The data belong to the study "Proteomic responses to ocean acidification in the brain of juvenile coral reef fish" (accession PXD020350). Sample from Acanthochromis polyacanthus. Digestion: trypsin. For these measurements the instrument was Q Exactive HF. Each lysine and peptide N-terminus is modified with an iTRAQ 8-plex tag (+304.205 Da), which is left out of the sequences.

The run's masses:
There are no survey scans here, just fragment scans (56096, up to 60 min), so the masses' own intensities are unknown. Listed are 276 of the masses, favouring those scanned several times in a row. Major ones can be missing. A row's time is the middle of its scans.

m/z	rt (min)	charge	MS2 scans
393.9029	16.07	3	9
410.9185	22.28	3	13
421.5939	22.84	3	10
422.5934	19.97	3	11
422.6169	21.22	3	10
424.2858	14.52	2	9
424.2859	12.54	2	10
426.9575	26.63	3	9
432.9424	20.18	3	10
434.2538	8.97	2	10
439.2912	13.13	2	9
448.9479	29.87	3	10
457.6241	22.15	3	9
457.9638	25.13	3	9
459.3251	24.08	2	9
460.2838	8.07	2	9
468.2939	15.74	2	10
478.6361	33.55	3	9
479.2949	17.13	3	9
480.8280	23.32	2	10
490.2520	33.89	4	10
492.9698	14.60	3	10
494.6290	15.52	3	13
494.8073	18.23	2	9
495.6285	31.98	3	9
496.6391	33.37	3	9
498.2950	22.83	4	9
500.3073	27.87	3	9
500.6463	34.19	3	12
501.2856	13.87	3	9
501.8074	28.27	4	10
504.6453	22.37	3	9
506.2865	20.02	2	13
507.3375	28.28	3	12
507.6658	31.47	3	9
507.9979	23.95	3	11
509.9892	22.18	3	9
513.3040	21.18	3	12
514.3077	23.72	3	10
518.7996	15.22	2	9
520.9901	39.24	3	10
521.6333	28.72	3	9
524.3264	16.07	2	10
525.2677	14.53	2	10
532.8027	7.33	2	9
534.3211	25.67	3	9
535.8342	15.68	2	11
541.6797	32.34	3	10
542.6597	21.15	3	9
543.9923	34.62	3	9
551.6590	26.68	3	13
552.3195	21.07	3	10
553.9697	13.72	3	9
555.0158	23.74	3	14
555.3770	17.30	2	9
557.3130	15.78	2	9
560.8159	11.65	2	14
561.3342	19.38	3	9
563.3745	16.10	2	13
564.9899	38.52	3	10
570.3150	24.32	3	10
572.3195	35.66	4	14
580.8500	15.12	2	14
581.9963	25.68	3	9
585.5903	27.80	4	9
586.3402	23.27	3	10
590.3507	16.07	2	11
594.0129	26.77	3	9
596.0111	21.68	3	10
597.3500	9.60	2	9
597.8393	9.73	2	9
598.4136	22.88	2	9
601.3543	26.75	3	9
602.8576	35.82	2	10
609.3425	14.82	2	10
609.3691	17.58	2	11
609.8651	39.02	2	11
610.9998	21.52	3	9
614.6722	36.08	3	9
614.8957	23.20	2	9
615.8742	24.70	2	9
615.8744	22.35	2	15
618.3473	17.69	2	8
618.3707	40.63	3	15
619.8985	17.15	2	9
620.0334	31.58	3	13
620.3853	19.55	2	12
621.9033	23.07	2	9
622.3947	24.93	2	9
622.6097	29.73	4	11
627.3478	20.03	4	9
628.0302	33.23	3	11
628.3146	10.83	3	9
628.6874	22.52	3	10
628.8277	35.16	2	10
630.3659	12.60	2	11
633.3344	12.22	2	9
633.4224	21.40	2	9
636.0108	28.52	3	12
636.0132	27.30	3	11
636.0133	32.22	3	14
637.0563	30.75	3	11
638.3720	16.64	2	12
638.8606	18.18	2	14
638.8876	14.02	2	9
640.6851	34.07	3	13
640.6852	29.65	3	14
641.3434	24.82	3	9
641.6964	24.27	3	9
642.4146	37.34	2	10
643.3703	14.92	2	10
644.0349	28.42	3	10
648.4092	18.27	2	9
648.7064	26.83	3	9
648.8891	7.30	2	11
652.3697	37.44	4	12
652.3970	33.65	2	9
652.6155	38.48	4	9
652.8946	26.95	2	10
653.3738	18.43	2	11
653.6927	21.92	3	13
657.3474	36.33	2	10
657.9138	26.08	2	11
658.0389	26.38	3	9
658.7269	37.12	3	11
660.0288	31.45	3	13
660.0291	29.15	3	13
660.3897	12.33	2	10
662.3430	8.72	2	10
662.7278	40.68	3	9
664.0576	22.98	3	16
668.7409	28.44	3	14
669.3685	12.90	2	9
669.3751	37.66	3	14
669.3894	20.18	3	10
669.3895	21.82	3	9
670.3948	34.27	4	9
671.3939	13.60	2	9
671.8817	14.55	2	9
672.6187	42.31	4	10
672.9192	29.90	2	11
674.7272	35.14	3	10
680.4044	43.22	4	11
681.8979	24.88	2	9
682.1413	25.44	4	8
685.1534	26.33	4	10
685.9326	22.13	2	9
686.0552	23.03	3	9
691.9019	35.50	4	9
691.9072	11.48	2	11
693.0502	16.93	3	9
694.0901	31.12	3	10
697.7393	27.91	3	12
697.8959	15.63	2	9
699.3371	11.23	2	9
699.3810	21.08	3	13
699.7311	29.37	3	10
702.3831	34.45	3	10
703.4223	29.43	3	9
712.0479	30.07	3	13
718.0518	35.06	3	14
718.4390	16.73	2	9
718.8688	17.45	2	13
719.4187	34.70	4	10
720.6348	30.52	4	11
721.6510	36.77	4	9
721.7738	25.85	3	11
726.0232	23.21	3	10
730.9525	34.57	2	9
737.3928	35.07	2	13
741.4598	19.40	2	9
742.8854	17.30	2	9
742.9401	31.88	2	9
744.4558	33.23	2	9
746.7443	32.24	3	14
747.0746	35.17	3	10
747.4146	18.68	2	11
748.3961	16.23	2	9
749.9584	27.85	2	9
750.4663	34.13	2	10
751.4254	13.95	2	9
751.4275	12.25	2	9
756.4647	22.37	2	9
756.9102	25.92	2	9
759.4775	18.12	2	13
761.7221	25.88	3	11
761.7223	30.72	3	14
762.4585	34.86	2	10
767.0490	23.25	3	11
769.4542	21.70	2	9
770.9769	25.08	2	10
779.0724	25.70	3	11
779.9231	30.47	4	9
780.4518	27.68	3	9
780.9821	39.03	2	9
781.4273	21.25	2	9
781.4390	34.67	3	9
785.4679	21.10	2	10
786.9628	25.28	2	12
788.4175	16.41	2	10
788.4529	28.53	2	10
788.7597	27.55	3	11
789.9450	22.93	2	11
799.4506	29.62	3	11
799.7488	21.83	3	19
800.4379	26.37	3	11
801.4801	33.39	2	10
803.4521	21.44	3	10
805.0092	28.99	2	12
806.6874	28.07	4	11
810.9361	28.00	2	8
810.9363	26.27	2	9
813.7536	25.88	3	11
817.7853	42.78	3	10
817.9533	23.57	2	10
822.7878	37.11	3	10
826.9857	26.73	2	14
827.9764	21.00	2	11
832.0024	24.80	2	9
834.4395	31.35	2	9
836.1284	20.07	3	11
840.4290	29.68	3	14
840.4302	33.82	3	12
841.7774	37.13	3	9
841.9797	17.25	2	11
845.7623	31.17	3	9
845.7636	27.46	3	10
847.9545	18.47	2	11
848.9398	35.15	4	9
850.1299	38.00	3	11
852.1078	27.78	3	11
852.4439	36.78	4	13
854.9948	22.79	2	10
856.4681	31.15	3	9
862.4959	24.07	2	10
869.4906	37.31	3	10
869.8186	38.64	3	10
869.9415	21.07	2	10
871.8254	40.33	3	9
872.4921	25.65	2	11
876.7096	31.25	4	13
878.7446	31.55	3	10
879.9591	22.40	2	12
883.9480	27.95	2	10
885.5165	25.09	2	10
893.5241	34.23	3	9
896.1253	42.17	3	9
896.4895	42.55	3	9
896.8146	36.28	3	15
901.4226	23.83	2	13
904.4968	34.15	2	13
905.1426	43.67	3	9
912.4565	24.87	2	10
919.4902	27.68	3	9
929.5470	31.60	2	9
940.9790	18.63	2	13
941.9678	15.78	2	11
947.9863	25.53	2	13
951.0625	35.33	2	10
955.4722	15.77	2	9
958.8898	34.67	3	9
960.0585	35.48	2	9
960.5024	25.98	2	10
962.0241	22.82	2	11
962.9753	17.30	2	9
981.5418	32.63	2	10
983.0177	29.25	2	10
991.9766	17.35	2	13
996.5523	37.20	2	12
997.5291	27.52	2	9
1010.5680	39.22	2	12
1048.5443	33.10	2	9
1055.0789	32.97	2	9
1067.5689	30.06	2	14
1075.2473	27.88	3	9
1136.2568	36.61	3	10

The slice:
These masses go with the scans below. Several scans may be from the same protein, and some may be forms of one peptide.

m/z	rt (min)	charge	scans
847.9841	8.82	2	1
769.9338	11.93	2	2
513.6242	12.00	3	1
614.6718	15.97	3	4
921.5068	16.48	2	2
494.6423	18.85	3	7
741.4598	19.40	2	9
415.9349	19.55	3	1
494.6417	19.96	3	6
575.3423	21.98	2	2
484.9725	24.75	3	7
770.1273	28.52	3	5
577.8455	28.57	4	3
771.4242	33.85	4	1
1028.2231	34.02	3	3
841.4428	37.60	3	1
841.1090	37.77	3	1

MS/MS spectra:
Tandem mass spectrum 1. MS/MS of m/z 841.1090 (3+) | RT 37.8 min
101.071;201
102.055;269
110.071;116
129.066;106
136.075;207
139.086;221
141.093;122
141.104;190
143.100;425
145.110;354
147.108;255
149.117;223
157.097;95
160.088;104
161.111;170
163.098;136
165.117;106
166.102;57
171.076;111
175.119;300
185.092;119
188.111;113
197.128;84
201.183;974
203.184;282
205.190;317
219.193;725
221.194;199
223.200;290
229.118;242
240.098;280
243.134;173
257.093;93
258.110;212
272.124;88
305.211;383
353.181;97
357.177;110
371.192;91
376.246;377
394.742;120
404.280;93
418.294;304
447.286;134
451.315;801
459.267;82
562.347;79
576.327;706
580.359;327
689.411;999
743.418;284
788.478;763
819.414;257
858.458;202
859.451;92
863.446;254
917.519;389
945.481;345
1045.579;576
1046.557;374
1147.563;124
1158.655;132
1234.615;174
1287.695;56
Likeliest peptide: AAEIVEQLESTTSDYEK
Match probability: 99%
Alternative assignments: none found
Source protein: 60 kDa heat shock protein, mitochondrial (A0A3Q1GLF2)
Peak assignments:
- imm. Q, 101.07
- imm. E, 102.06
- imm. Y, 136.08
- int(VE), 229.12
- int(EI), 243.13
- intact tag, 305.21
- int(EQL-H2O), 353.18
- int(VEQ), 357.18
- int(EQL), 371.19
- b_1, 376.25
- b_2, 447.29
- y_1, 451.32
- y_2-H2O, 562.35
- b_3, 576.33
- y_2, 580.36
- b_4, 689.41
- y_3, 743.42
- b_5, 788.48
- y_4, 858.46
- b_6, 917.52
- y_5, 945.48
- b_7, 1045.58
- y_7, 1147.56
- b_8, 1158.66
- y_8, 1234.62
- b_9, 1287.70

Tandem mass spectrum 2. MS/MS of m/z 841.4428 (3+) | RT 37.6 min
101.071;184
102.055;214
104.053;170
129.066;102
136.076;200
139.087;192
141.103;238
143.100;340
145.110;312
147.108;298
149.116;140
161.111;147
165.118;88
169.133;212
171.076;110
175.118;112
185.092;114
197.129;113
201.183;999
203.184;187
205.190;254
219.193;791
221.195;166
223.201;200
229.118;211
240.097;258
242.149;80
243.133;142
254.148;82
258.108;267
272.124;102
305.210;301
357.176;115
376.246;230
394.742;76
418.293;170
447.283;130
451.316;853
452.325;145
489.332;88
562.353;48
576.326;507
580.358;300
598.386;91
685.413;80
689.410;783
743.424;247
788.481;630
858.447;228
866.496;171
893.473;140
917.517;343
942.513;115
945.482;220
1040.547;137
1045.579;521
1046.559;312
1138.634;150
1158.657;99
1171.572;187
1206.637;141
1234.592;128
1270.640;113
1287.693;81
Likeliest peptide: AAEIVEQLESTTSDYEK at M+1
Match probability: 99%
Alternative assignments: none found
Source protein: 60 kDa heat shock protein, mitochondrial (A0A3Q1GLF2)
Peak assignments:
- imm. Q, 101.07
- imm. E, 102.06
- imm. Y, 136.08
- intact tag, 305.21
- int(VEQ), 357.18
- b_1, 376.25
- b_2, 447.28
- y_1, 451.32
- y_2-H2O, 562.35
- b_3, 576.33
- y_2, 580.36
- b_4, 689.41
- y_3, 743.42
- b_5, 788.48
- y_4, 858.45
- b_6, 917.52
- y_5, 945.48
- b_7, 1045.58
- b_8, 1158.66
- y_8, 1234.59
- b_9, 1287.69

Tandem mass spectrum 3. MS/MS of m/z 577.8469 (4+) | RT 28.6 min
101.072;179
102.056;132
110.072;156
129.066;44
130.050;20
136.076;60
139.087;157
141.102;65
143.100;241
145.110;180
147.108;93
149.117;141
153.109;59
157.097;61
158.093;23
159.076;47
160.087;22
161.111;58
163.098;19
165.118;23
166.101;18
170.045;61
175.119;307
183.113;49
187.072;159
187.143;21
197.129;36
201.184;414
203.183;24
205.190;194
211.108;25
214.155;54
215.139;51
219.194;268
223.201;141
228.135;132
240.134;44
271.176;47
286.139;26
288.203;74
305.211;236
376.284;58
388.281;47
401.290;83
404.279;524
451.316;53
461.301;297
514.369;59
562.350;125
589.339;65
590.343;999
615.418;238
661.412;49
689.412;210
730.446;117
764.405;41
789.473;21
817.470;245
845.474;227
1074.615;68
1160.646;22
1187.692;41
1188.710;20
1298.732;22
Likeliest peptide: VGEVQITKDDTLLLR
Match probability: 99%
Alternative assignments: none found
Source protein: 60 kDa heat shock protein, mitochondrial (A0A3Q1GLF2)
Peak assignments:
- imm. Q, 101.07
- imm. E, 102.06
- y_1-NH3, 158.09
- int(GE-CO), 159.08
- y_1, 175.12
- int(GE), 187.07
- int(IT-CO), 187.14
- int(IT-H2O), 197.13
- int(IT), 215.14
- int(VQ), 228.14
- y_2-NH3, 271.18
- int(GEV), 286.14
- y_2, 288.20
- intact tag, 305.21
- a_1, 376.28
- y_3, 401.29
- b_1, 404.28
- b_2, 461.30
- y_4, 514.37
- a_3, 562.35
- b_3, 590.34
- y_5, 615.42
- b_4, 689.41
- y_6, 730.45
- int(TKDD), 764.41
- a_5, 789.47
- b_5, 817.47
- y_7, 845.47

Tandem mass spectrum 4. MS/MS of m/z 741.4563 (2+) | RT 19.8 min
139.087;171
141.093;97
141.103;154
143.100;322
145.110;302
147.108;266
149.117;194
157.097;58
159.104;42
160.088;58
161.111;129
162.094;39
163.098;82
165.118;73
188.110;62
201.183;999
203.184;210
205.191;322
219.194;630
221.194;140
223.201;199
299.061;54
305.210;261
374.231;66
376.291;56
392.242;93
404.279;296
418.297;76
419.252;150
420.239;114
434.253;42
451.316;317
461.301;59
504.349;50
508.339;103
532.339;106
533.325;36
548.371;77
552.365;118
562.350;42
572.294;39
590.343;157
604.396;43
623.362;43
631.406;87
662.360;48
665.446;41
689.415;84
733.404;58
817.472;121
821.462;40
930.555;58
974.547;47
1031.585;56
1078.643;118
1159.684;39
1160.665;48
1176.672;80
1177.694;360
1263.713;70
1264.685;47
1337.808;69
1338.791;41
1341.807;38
Against scan 3, this peptide measures about 826.46 Da lighter. The peaks in common include that scan's b_1, b_2, b_3, b_4 and b_5.
Likeliest peptide: VGEVQITK
Match probability: 99%
Alternative assignments: none found
Source protein: 60 kDa heat shock protein, mitochondrial (A0A3Q1GLF2)
Peak assignments:
- intact tag, 305.21
- a_1, 376.29
- b_1, 404.28
- y_1, 451.32
- b_2, 461.30
- y_2, 552.37
- a_3, 562.35
- b_3, 590.34
- y_3, 665.45
- b_4, 689.42
- b_5, 817.47
- b_6, 930.56
- b_7, 1031.59
- y_7, 1078.64

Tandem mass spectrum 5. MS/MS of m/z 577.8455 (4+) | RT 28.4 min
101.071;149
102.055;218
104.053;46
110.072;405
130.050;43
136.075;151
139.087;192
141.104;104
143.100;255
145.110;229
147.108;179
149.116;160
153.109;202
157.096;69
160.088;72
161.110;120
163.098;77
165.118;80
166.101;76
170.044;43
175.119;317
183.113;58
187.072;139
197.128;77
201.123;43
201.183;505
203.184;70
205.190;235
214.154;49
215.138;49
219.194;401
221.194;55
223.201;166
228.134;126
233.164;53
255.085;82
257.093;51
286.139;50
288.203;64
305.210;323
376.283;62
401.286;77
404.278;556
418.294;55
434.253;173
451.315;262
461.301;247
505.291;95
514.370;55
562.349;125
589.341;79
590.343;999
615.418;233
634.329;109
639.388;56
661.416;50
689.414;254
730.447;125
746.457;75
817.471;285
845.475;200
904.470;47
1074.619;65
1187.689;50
The same precursor as scan 3 and at about the same time. Recurring here: that scan's b_5, y_1, y_2, y_3, y_4, y_5, y_6 and y_7.
Likeliest peptide: VGEVQITKDDTLLLR
Match probability: 99%
Alternative assignments: none found
Source protein: 60 kDa heat shock protein, mitochondrial (A0A3Q1GLF2)
Peak assignments:
- imm. Q, 101.07
- imm. E, 102.06
- y_1, 175.12
- int(GEV), 286.14
- y_2, 288.20
- intact tag, 305.21
- a_1, 376.28
- y_3, 401.29
- b_1, 404.28
- b_2, 461.30
- y_4, 514.37
- a_3, 562.35
- b_3, 590.34
- y_5, 615.42
- y_8++, 639.39
- a_4, 661.42
- b_4, 689.41
- y_6, 730.45
- y_10++, 746.46
- b_5, 817.47
- y_7, 845.48

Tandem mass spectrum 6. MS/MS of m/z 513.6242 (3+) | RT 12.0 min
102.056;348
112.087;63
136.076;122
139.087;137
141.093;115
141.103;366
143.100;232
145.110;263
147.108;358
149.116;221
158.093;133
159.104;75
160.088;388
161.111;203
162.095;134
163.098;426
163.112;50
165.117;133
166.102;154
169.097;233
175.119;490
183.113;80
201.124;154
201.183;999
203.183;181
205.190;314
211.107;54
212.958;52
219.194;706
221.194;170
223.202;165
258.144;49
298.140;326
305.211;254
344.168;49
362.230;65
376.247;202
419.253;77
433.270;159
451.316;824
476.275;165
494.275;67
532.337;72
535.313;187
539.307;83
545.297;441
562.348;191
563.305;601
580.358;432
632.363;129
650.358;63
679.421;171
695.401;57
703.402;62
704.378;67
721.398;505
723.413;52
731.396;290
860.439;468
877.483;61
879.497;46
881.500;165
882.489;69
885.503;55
Likeliest peptide: GGGSPAEVEK
Match probability: 99%
Alternative assignments: none found
Source protein: 60 kDa heat shock protein, mitochondrial (A0A3Q1GLF2)
Peak assignments:
- imm. E, 102.06
- int(PAE), 298.14
- intact tag, 305.21
- b_1, 362.23
- b_2, 419.25
- y_1, 451.32
- b_3, 476.28
- a_4, 535.31
- b_4-H2O, 545.30
- y_2-H2O, 562.35
- b_4, 563.31
- y_2, 580.36
- y_3, 679.42
- a_6, 703.40
- b_6, 731.40
- b_7, 860.44
- y_5, 879.50

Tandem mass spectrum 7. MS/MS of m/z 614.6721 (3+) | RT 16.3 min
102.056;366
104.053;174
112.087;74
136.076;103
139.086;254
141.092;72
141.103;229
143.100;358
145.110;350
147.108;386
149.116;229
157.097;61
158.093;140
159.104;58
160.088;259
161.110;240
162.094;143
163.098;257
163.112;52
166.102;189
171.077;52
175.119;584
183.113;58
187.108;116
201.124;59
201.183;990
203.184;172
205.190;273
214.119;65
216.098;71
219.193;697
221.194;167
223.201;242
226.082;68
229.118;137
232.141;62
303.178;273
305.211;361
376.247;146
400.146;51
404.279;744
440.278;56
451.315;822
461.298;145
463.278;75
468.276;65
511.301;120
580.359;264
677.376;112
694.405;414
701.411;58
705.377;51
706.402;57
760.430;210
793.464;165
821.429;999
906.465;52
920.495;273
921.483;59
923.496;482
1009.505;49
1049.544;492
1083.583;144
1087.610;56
Likeliest peptide: VGGTSDVEVNEK
Match probability: 99%
Alternative assignments: none found
Source protein: 60 kDa heat shock protein, mitochondrial (A0A3Q1GLF2)
Peak assignments:
- imm. E, 102.06
- int(GGT), 216.10
- intact tag, 305.21
- b_1, 404.28
- y_1, 451.32
- b_2, 461.30
- y_6++, 511.30
- y_2, 580.36
- y_3-NH3, 677.38
- y_3, 694.41
- b_5, 706.40
- y_4, 793.46
- b_6, 821.43
- b_7, 920.50
- b_8, 1049.54

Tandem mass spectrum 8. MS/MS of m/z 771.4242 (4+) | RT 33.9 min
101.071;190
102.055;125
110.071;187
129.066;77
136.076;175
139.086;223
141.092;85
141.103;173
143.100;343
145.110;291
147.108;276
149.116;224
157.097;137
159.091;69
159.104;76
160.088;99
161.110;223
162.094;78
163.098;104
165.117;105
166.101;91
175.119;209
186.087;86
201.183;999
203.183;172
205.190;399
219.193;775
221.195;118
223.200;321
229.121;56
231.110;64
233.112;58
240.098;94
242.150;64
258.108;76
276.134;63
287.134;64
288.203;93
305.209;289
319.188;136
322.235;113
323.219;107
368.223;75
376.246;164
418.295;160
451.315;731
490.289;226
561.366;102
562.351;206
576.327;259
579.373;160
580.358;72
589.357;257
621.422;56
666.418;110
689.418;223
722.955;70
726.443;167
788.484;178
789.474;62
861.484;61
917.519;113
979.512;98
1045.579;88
Compared with scan 1, the neutral mass is about 561.36 Da heavier. Shared peaks include scan 1's b_1, b_3, b_5, b_6, b_7, y_1 and y_2.
Likeliest peptide: AAEIVEQLESTTSDYEKEK
Match probability: 90%
Alternative assignments: none found
Source protein: 60 kDa heat shock protein, mitochondrial (A0A3Q1GLF2)
Peak assignments:
- imm. Q, 101.07
- imm. E, 102.06
- imm. Y, 136.08
- intact tag, 305.21
- b_1, 376.25
- y_1, 451.32
- y_2-H2O, 562.35
- b_3, 576.33
- y_2, 580.36
- b_5, 788.48
- b_6, 917.52
- b_7, 1045.58

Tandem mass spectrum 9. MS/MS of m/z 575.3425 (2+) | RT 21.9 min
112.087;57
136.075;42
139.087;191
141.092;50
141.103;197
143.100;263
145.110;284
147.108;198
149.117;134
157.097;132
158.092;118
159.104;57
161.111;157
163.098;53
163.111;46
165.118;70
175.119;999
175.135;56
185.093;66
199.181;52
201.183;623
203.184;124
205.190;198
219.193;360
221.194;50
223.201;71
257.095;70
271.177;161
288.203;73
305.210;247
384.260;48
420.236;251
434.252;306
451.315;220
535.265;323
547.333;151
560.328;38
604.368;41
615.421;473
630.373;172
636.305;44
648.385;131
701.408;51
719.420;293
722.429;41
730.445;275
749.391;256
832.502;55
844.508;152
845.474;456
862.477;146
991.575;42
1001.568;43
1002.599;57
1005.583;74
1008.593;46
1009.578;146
Relative to scan 5, the neutral mass is about 1158.68 Da lighter. Recurring here: that scan's y_1, y_2, y_5 and y_6.
Likeliest peptide: DDTLLLR
Match probability: 98%
Alternative assignments: none found
Source protein: 60 kDa heat shock protein, mitochondrial (A0A3Q1GLF2)
Peak assignments:
- imm. R-NH3, 112.09
- y_1-NH3, 158.09
- y_1, 175.12
- y_2-NH3, 271.18
- y_2, 288.20
- intact tag, 305.21
- y_3-NH3, 384.26
- b_1, 420.24
- b_2, 535.27
- y_5, 615.42
- b_3, 636.31
- y_6, 730.45
- b_4, 749.39
- b_5, 862.48

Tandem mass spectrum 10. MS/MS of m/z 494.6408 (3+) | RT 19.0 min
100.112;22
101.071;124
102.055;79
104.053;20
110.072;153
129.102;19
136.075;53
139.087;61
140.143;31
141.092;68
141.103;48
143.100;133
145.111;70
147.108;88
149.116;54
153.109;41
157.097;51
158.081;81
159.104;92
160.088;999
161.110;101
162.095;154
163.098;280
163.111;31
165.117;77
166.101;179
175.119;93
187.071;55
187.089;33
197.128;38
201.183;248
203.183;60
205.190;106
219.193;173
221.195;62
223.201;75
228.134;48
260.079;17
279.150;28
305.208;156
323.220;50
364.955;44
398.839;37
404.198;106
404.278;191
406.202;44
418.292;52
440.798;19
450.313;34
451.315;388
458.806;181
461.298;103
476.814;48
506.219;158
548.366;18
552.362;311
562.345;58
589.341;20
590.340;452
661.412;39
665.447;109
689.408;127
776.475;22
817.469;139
The same neutral mass as scan 4, at another charge. Shared peaks include that scan's b_1, b_2, b_3, b_4, b_5, y_1, y_2 and y_3.
Likeliest peptide: VGEVQITK
Match probability: 99%
Alternative assignments: none found
Source protein: 60 kDa heat shock protein, mitochondrial (A0A3Q1GLF2)
Peak assignments:
- imm. Q, 101.07
- imm. E, 102.06
- intact tag, 305.21
- b_1, 404.28
- y_1, 451.32
- b_2, 461.30
- y_2, 552.36
- a_3, 562.35
- b_3, 590.34
- a_4, 661.41
- y_3, 665.45
- b_4, 689.41
- y_4-NH3, 776.48
- b_5, 817.47

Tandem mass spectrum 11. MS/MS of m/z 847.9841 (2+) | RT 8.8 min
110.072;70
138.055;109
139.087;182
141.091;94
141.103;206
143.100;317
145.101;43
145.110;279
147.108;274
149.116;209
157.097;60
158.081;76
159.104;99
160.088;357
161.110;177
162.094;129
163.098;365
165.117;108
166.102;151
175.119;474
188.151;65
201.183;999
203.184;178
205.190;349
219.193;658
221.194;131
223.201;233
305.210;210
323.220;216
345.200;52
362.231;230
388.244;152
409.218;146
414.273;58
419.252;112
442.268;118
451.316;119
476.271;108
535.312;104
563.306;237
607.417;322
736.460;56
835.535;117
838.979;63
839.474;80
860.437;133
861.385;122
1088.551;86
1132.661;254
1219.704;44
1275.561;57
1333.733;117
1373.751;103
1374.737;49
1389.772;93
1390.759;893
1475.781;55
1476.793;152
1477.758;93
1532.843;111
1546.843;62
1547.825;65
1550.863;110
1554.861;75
Against scan 6, the neutral mass is about 156.10 Da heavier. Shared peaks include that scan's b_1, b_2, b_3, b_4 and b_7. Moved by the same mass: that scan's y_1 to 607.42 (y_2 here), y_2 to 736.46 (y_3 here), y_3 to 835.54 (y_4 here).
Likeliest peptide: GGGSPAEVEKR
Match probability: 99%
Alternative assignments: none found
Source protein: 60 kDa heat shock protein, mitochondrial (A0A3Q1GLF2)
Peak assignments:
- y_1, 175.12
- intact tag, 305.21
- b_1, 362.23
- b_2, 419.25
- b_3, 476.27
- a_4, 535.31
- b_4, 563.31
- y_2, 607.42
- y_3, 736.46
- y_4, 835.54
- precursor-H2O++, 838.98
- precursor-NH3++, 839.47
- b_7, 860.44
- b_9, 1088.55
- y_7, 1132.66
- y_8, 1219.70
- y_10, 1333.73

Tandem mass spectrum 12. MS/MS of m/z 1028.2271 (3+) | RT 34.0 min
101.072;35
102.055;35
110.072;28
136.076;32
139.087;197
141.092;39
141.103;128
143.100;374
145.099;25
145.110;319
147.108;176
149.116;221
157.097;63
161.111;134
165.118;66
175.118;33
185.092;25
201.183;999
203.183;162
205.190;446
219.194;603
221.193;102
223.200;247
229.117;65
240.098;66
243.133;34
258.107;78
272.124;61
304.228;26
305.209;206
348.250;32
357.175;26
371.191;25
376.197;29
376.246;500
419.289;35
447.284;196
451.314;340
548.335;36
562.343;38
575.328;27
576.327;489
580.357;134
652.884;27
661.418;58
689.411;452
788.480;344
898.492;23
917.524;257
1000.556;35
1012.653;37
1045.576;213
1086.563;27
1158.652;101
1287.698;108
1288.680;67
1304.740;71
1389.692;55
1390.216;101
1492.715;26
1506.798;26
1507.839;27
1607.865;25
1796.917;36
The same neutral mass as scan 8, at another charge and at about the same time. Shared peaks include that scan's b_1, b_3, b_5, b_6, b_7, y_1 and y_2.
Likeliest peptide: AAEIVEQLESTTSDYEKEK
Match probability: 99%
Alternative assignments: none found
Source protein: 60 kDa heat shock protein, mitochondrial (A0A3Q1GLF2)
Peak assignments:
- imm. Q, 101.07
- imm. E, 102.06
- imm. Y, 136.08
- intact tag, 305.21
- a_1, 348.25
- int(VEQ), 357.18
- int(EQL), 371.19
- b_1, 376.25
- a_2, 419.29
- b_2, 447.28
- y_1, 451.31
- a_3, 548.34
- y_2-H2O, 562.34
- b_3, 576.33
- y_2, 580.36
- y_5++, 652.88
- a_4, 661.42
- b_4, 689.41
- b_5, 788.48
- b_6, 917.52
- y_3, 1012.65
- b_7, 1045.58
- b_8, 1158.65
- b_9, 1287.70
- y_7, 1506.80
- y_8, 1607.87

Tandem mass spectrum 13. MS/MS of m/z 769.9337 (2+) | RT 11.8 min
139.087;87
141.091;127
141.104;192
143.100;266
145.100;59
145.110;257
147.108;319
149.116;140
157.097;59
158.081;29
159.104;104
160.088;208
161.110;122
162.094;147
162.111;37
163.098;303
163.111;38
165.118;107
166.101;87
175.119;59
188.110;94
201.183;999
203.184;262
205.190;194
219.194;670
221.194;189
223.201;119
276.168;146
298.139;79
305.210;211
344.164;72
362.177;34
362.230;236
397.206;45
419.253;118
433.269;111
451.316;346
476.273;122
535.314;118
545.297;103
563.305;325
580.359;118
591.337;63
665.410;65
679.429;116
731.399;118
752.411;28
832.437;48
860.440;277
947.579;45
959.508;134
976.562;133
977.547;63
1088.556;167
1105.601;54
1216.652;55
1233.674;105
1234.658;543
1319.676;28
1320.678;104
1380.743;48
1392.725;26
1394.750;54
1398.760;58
Same neutral mass as scan 6, at another charge and at about the same time. The peaks in common include that scan's b_2, b_3, b_4, b_6, b_7, y_1, y_2 and y_3.
Likeliest peptide: GGGSPAEVEK
Match probability: 99%
Alternative assignments: none found
Source protein: 60 kDa heat shock protein, mitochondrial (A0A3Q1GLF2)
Peak assignments:
- int(PAE), 298.14
- intact tag, 305.21
- b_1, 362.23
- int(PAEV), 397.21
- b_2, 419.25
- y_1, 451.32
- b_3, 476.27
- a_4, 535.31
- b_4-H2O, 545.30
- b_4, 563.31
- y_2, 580.36
- y_3, 679.43
- b_6, 731.40
- b_7, 860.44
- b_8, 959.51
- y_6, 976.56
- b_9, 1088.56

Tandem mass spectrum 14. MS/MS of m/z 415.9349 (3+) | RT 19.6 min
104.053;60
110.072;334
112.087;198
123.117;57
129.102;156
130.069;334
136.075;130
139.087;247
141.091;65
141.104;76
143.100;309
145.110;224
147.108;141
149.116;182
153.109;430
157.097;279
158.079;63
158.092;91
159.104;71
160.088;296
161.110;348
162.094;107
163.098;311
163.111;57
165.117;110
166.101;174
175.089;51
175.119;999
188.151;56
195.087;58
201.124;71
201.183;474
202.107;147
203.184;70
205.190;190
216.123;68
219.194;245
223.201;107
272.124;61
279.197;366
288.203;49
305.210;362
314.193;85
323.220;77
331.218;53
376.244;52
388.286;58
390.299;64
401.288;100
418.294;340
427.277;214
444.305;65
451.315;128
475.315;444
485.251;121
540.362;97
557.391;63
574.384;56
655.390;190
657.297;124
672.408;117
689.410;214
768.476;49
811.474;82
Likeliest peptide: IGVDIIRR
Match probability: 99%
Alternative assignments: none found
Source protein: 60 kDa heat shock protein, mitochondrial (A0A3Q1GLF2)
Peak assignments:
- imm. R-NH3, 112.09
- y_1-NH3, 158.09
- y_1, 175.12
- int(GVD), 272.12
- y_4++, 279.20
- intact tag, 305.21
- y_2-NH3, 314.19
- y_2, 331.22
- a_1, 390.30
- b_1, 418.29
- y_3-NH3, 427.28
- y_3, 444.31
- b_2, 475.32
- y_4-NH3, 540.36
- y_4, 557.39
- b_3, 574.38
- y_5-NH3, 655.39
- y_5, 672.41
- b_4, 689.41
- y_7-NH3, 811.47

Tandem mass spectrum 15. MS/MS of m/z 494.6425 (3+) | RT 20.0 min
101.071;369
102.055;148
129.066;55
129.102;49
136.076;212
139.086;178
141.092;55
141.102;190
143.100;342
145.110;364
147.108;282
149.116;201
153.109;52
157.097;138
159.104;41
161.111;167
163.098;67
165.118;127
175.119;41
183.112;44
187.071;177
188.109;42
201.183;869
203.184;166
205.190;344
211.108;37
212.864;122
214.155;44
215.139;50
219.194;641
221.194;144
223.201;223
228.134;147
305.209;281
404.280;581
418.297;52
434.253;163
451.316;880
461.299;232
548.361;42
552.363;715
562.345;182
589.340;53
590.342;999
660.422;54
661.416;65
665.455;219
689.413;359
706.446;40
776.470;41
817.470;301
Same precursor as scan 10. Recurring here: scan 10's b_1, b_2, b_3, b_4, b_5, y_1, y_2 and y_3.
Likeliest peptide: VGEVQITK
Match probability: 99%
Alternative assignments: none found
Source protein: 60 kDa heat shock protein, mitochondrial (A0A3Q1GLF2)
Peak assignments:
- imm. Q, 101.07
- imm. E, 102.06
- intact tag, 305.21
- b_1, 404.28
- y_1, 451.32
- b_2, 461.30
- y_2, 552.36
- a_3, 562.35
- b_3, 590.34
- a_4, 661.42
- y_3, 665.46
- b_4, 689.41
- y_4-NH3, 776.47
- b_5, 817.47

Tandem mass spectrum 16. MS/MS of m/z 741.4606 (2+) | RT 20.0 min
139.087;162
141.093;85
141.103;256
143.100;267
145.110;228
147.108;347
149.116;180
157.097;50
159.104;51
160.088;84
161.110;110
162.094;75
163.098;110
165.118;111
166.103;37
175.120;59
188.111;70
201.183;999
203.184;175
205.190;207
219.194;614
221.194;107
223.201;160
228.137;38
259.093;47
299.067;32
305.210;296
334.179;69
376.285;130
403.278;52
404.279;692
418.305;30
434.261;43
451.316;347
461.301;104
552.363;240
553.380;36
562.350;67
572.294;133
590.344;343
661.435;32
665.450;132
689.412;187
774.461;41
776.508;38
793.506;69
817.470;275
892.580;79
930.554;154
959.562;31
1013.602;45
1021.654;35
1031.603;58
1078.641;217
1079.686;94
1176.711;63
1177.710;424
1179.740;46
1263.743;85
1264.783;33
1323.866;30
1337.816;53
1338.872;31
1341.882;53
The same neutral mass as scan 15, at another charge and at about the same time. Recurring here: scan 15's b_1, b_2, b_3, b_4, b_5, y_1, y_2 and y_3.
Likeliest peptide: VGEVQITK
Match probability: 99%
Alternative assignments: none found
Source protein: 60 kDa heat shock protein, mitochondrial (A0A3Q1GLF2)
Peak assignments:
- intact tag, 305.21
- a_1, 376.29
- b_1, 404.28
- y_1, 451.32
- b_2, 461.30
- y_2, 552.36
- a_3, 562.35
- b_3, 590.34
- y_3, 665.45
- b_4, 689.41
- y_4, 793.51
- b_5, 817.47
- y_5, 892.58
- b_6, 930.55
- b_7, 1031.60
- y_7, 1078.64

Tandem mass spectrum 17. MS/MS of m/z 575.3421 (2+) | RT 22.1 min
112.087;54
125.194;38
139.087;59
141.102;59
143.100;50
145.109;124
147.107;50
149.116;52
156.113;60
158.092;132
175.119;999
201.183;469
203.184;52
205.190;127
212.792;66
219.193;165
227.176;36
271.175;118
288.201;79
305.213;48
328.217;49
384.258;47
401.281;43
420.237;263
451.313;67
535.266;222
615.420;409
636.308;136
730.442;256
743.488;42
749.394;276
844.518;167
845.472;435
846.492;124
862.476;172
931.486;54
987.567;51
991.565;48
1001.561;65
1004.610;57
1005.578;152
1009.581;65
Same precursor as scan 9 and at about the same time. Shared peaks include that scan's b_2, b_3, b_4, b_5, y_1, y_2, y_5 and y_6.
Likeliest peptide: DDTLLLR
Match probability: 98%
Alternative assignments: none found
Source protein: 60 kDa heat shock protein, mitochondrial (A0A3Q1GLF2)
Peak assignments:
- imm. R-NH3, 112.09
- y_1-NH3, 158.09
- y_1, 175.12
- int(LL), 227.18
- y_2-NH3, 271.18
- y_2, 288.20
- intact tag, 305.21
- y_3-NH3, 384.26
- y_3, 401.28
- b_1, 420.24
- b_2, 535.27
- y_5, 615.42
- b_3, 636.31
- y_6, 730.44
- b_4, 749.39
- b_5, 862.48

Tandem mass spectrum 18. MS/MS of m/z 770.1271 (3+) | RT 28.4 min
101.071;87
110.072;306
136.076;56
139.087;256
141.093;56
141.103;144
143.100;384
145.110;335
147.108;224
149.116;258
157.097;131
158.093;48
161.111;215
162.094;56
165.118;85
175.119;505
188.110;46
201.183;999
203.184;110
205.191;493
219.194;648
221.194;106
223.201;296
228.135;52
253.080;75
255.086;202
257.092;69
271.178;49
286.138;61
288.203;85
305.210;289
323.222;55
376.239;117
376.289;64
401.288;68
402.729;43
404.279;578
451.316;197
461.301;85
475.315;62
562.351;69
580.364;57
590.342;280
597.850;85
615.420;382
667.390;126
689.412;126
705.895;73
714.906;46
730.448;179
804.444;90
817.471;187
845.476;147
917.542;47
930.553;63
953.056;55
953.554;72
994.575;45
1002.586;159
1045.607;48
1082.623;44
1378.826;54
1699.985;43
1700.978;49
The same neutral mass as scan 3, in a different charge state and at about the same time. The peaks in common include scan 3's b_4, b_5, y_1, y_2, y_3, y_5, y_6 and y_7.
Likeliest peptide: VGEVQITKDDTLLLR
Match probability: 99%
Alternative assignments: none found
Source protein: 60 kDa heat shock protein, mitochondrial (A0A3Q1GLF2)
Peak assignments:
- imm. Q, 101.07
- y_1-NH3, 158.09
- y_1, 175.12
- y_2-NH3, 271.18
- int(GEV), 286.14
- y_2, 288.20
- intact tag, 305.21
- a_1, 376.29
- y_3, 401.29
- b_1, 404.28
- b_2, 461.30
- a_3, 562.35
- b_3, 590.34
- y_5, 615.42
- b_4, 689.41
- y_6, 730.45
- b_5, 817.47
- y_7, 845.48
- b_6, 930.55
- y_14++, 953.06
- y_14++ isotope, 953.55
- b_13-NH3++, 1002.59
- y_9, 1378.83

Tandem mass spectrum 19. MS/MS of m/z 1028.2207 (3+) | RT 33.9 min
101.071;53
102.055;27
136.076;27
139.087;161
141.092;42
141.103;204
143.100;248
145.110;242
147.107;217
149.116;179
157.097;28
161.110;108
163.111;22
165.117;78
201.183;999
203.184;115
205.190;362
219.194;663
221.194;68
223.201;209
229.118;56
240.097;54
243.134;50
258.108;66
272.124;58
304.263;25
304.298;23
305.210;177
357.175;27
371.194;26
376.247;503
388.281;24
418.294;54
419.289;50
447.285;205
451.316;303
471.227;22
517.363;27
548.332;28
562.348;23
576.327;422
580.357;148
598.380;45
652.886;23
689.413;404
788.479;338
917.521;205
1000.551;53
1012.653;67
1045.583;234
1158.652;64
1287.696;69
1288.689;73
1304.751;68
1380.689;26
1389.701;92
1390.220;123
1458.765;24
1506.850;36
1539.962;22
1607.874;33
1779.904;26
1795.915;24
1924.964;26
The same precursor as scan 12 and at about the same time. The peaks in common include that scan's b_7, b_8, b_9, y_1, y_2, y_3, y_5++ and y_8.
Likeliest peptide: AAEIVEQLESTTSDYEKEK
Match probability: 99%
Alternative assignments: none found
Source protein: 60 kDa heat shock protein, mitochondrial (A0A3Q1GLF2)
Peak assignments:
- imm. Q, 101.07
- imm. E, 102.06
- imm. Y, 136.08
- intact tag, 305.21
- int(VEQ), 357.18
- int(EQL), 371.19
- b_1, 376.25
- a_2, 419.29
- b_2, 447.29
- y_1, 451.32
- a_3, 548.33
- y_2-H2O, 562.35
- b_3, 576.33
- y_2, 580.36
- y_5++, 652.89
- b_4, 689.41
- b_5, 788.48
- b_6, 917.52
- y_3, 1012.65
- b_7, 1045.58
- b_8, 1158.65
- b_9, 1287.70
- b_9 isotope, 1288.69
- y_5, 1304.75
- b_11-NH3, 1458.77
- y_7, 1506.85
- y_8, 1607.87
- y_11, 1924.96

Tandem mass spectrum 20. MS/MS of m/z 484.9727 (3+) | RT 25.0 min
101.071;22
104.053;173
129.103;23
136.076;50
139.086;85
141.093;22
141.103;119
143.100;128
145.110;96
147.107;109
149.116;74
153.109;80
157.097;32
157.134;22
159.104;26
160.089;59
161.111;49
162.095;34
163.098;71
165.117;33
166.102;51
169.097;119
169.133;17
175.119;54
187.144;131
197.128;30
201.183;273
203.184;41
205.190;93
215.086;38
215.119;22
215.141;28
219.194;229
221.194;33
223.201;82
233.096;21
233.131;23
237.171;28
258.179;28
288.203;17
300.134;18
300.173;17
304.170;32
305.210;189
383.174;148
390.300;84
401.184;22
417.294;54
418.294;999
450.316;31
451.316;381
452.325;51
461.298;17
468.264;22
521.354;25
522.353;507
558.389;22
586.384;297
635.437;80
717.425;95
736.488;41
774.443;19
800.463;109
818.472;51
Likeliest peptide: IPAMTIAK
Match probability: 99%
Alternative assignments: none found
Source protein: 60 kDa heat shock protein, mitochondrial (A0A3Q1GLF2)
Peak assignments:
- imm. M, 104.05
- int(PA-CO), 141.10
- int(PA), 169.10
- int(MT-H2O), 215.09
- int(MT), 233.10
- int(PAM), 300.13
- intact tag, 305.21
- a_1, 390.30
- int(PAMT), 401.18
- b_1, 418.29
- y_1, 451.32
- y_2, 522.35
- a_3, 558.39
- b_3, 586.38
- y_3, 635.44
- b_4, 717.43
- y_4, 736.49
- b_5-H2O, 800.46
- b_5, 818.47

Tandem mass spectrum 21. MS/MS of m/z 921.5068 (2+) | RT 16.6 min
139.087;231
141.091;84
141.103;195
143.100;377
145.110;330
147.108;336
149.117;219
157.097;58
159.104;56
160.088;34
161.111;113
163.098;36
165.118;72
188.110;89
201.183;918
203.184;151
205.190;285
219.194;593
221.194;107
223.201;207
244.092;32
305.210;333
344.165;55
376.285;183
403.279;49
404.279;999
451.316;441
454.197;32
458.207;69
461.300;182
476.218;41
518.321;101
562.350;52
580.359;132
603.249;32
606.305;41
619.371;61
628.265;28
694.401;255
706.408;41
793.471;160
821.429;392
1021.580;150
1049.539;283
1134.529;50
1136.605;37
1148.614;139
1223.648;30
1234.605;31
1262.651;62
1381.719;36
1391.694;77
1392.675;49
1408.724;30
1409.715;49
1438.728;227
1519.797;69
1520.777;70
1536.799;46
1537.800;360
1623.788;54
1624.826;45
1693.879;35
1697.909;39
Same neutral mass as scan 7, in a different charge state and at about the same time. Shared peaks include that scan's b_2, b_5, b_6, b_8, y_1, y_2, y_3 and y_4.
Likeliest peptide: VGGTSDVEVNEK
Match probability: 99%
Alternative assignments: none found
Source protein: 60 kDa heat shock protein, mitochondrial (A0A3Q1GLF2)
Peak assignments:
- intact tag, 305.21
- a_1, 376.29
- b_1, 404.28
- y_1, 451.32
- b_2, 461.30
- b_3, 518.32
- y_2-H2O, 562.35
- y_2, 580.36
- b_4, 619.37
- y_3, 694.40
- b_5, 706.41
- y_4, 793.47
- b_6, 821.43
- y_6, 1021.58
- b_8, 1049.54
- y_7, 1136.61
- b_9, 1148.61
- y_8, 1223.65
- b_10, 1262.65
- y_10, 1381.72
- b_11, 1391.69
- y_11, 1438.73

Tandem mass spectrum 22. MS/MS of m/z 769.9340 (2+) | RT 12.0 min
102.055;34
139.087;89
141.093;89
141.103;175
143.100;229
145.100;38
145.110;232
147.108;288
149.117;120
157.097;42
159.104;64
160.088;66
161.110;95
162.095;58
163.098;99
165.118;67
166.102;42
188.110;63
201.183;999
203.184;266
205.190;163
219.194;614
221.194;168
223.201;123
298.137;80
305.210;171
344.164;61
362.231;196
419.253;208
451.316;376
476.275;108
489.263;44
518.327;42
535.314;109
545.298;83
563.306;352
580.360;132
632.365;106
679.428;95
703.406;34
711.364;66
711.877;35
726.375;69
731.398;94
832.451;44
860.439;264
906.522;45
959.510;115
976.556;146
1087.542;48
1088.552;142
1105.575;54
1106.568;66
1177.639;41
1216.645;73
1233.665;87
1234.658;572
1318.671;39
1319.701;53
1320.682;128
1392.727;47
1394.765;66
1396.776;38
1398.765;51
Same precursor as scan 13 and at about the same time. Recurring here: that scan's b_6, b_7, b_8, b_9, y_1, y_2, y_3 and y_6.
Likeliest peptide: GGGSPAEVEK
Match probability: 99%
Alternative assignments: none found
Source protein: 60 kDa heat shock protein, mitochondrial (A0A3Q1GLF2)
Peak assignments:
- imm. E, 102.06
- int(PAE), 298.14
- intact tag, 305.21
- b_1, 362.23
- b_2, 419.25
- y_1, 451.32
- b_3, 476.28
- a_4, 535.31
- b_4-H2O, 545.30
- b_4, 563.31
- y_2, 580.36
- y_3, 679.43
- a_6, 703.41
- b_6, 731.40
- b_7, 860.44
- b_8, 959.51
- y_6, 976.56
- b_9, 1088.55
- y_9, 1177.64

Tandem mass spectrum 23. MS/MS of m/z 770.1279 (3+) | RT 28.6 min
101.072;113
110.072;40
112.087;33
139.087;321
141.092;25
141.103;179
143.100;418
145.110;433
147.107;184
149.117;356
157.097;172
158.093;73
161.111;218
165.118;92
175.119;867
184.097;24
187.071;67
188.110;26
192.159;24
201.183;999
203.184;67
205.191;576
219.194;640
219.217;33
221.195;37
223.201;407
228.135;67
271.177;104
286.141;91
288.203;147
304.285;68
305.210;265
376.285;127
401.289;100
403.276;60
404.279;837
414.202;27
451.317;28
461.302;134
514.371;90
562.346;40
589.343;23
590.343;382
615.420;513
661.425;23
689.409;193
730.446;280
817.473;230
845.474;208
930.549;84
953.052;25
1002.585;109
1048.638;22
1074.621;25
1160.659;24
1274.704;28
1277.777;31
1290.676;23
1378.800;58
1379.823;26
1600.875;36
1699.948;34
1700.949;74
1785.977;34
Same precursor as scan 18 and at about the same time. The peaks in common include scan 18's b_6, y_1, y_2, y_3, y_5, y_6, y_7 and y_14++.
Likeliest peptide: VGEVQITKDDTLLLR
Match probability: 99%
Alternative assignments: none found
Source protein: 60 kDa heat shock protein, mitochondrial (A0A3Q1GLF2)
Peak assignments:
- imm. Q, 101.07
- imm. R-NH3, 112.09
- y_1-NH3, 158.09
- y_1, 175.12
- int(GE), 187.07
- int(VQ), 228.14
- y_2-NH3, 271.18
- int(GEV), 286.14
- y_2, 288.20
- a_1, 376.29
- y_3, 401.29
- b_1, 404.28
- b_2, 461.30
- y_4, 514.37
- a_3, 562.35
- b_3, 590.34
- y_5, 615.42
- b_4, 689.41
- y_6, 730.45
- b_5, 817.47
- y_7, 845.47
- b_6, 930.55
- y_14++, 953.05
- b_13-NH3++, 1002.59
- y_8, 1277.78

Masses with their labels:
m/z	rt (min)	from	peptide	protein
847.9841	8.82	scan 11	GGGSPAEVEKR	60 kDa heat shock protein, mitochondrial (A0A3Q1GLF2)
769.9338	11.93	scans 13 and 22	GGGSPAEVEK	60 kDa heat shock protein, mitochondrial (A0A3Q1GLF2)
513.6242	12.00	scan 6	GGGSPAEVEK	60 kDa heat shock protein, mitochondrial (A0A3Q1GLF2)
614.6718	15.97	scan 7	VGGTSDVEVNEK	60 kDa heat shock protein, mitochondrial (A0A3Q1GLF2)
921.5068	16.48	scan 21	VGGTSDVEVNEK	60 kDa heat shock protein, mitochondrial (A0A3Q1GLF2)
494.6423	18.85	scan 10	VGEVQITK	60 kDa heat shock protein, mitochondrial (A0A3Q1GLF2)
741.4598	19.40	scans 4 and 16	VGEVQITK	60 kDa heat shock protein, mitochondrial (A0A3Q1GLF2)
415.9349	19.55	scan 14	IGVDIIRR	60 kDa heat shock protein, mitochondrial (A0A3Q1GLF2)
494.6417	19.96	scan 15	VGEVQITK	60 kDa heat shock protein, mitochondrial (A0A3Q1GLF2)
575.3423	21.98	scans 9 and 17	DDTLLLR	60 kDa heat shock protein, mitochondrial (A0A3Q1GLF2)
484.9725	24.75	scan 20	IPAMTIAK	60 kDa heat shock protein, mitochondrial (A0A3Q1GLF2)
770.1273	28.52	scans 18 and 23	VGEVQITKDDTLLLR	60 kDa heat shock protein, mitochondrial (A0A3Q1GLF2)
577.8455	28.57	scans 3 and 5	VGEVQITKDDTLLLR	60 kDa heat shock protein, mitochondrial (A0A3Q1GLF2)
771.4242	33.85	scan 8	AAEIVEQLESTTSDYEKEK	60 kDa heat shock protein, mitochondrial (A0A3Q1GLF2)
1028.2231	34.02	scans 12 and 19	AAEIVEQLESTTSDYEKEK	60 kDa heat shock protein, mitochondrial (A0A3Q1GLF2)
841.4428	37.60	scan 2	AAEIVEQLESTTSDYEK at M+1	60 kDa heat shock protein, mitochondrial (A0A3Q1GLF2)
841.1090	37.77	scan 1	AAEIVEQLESTTSDYEK	60 kDa heat shock protein, mitochondrial (A0A3Q1GLF2)

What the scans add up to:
- Scans 1, 2, 3, 4, 5, 6, 7, 8, 9, 10, 11, 12, 13, 14, 15, 16, 17, 18, 19, 20, 21, 22 and 23: 10 peptides of 60 kDa heat shock protein, mitochondrial (A0A3Q1GLF2). These scans cover residues 379-423, 440-451, 497-504 and 508-515 of its 609 residues.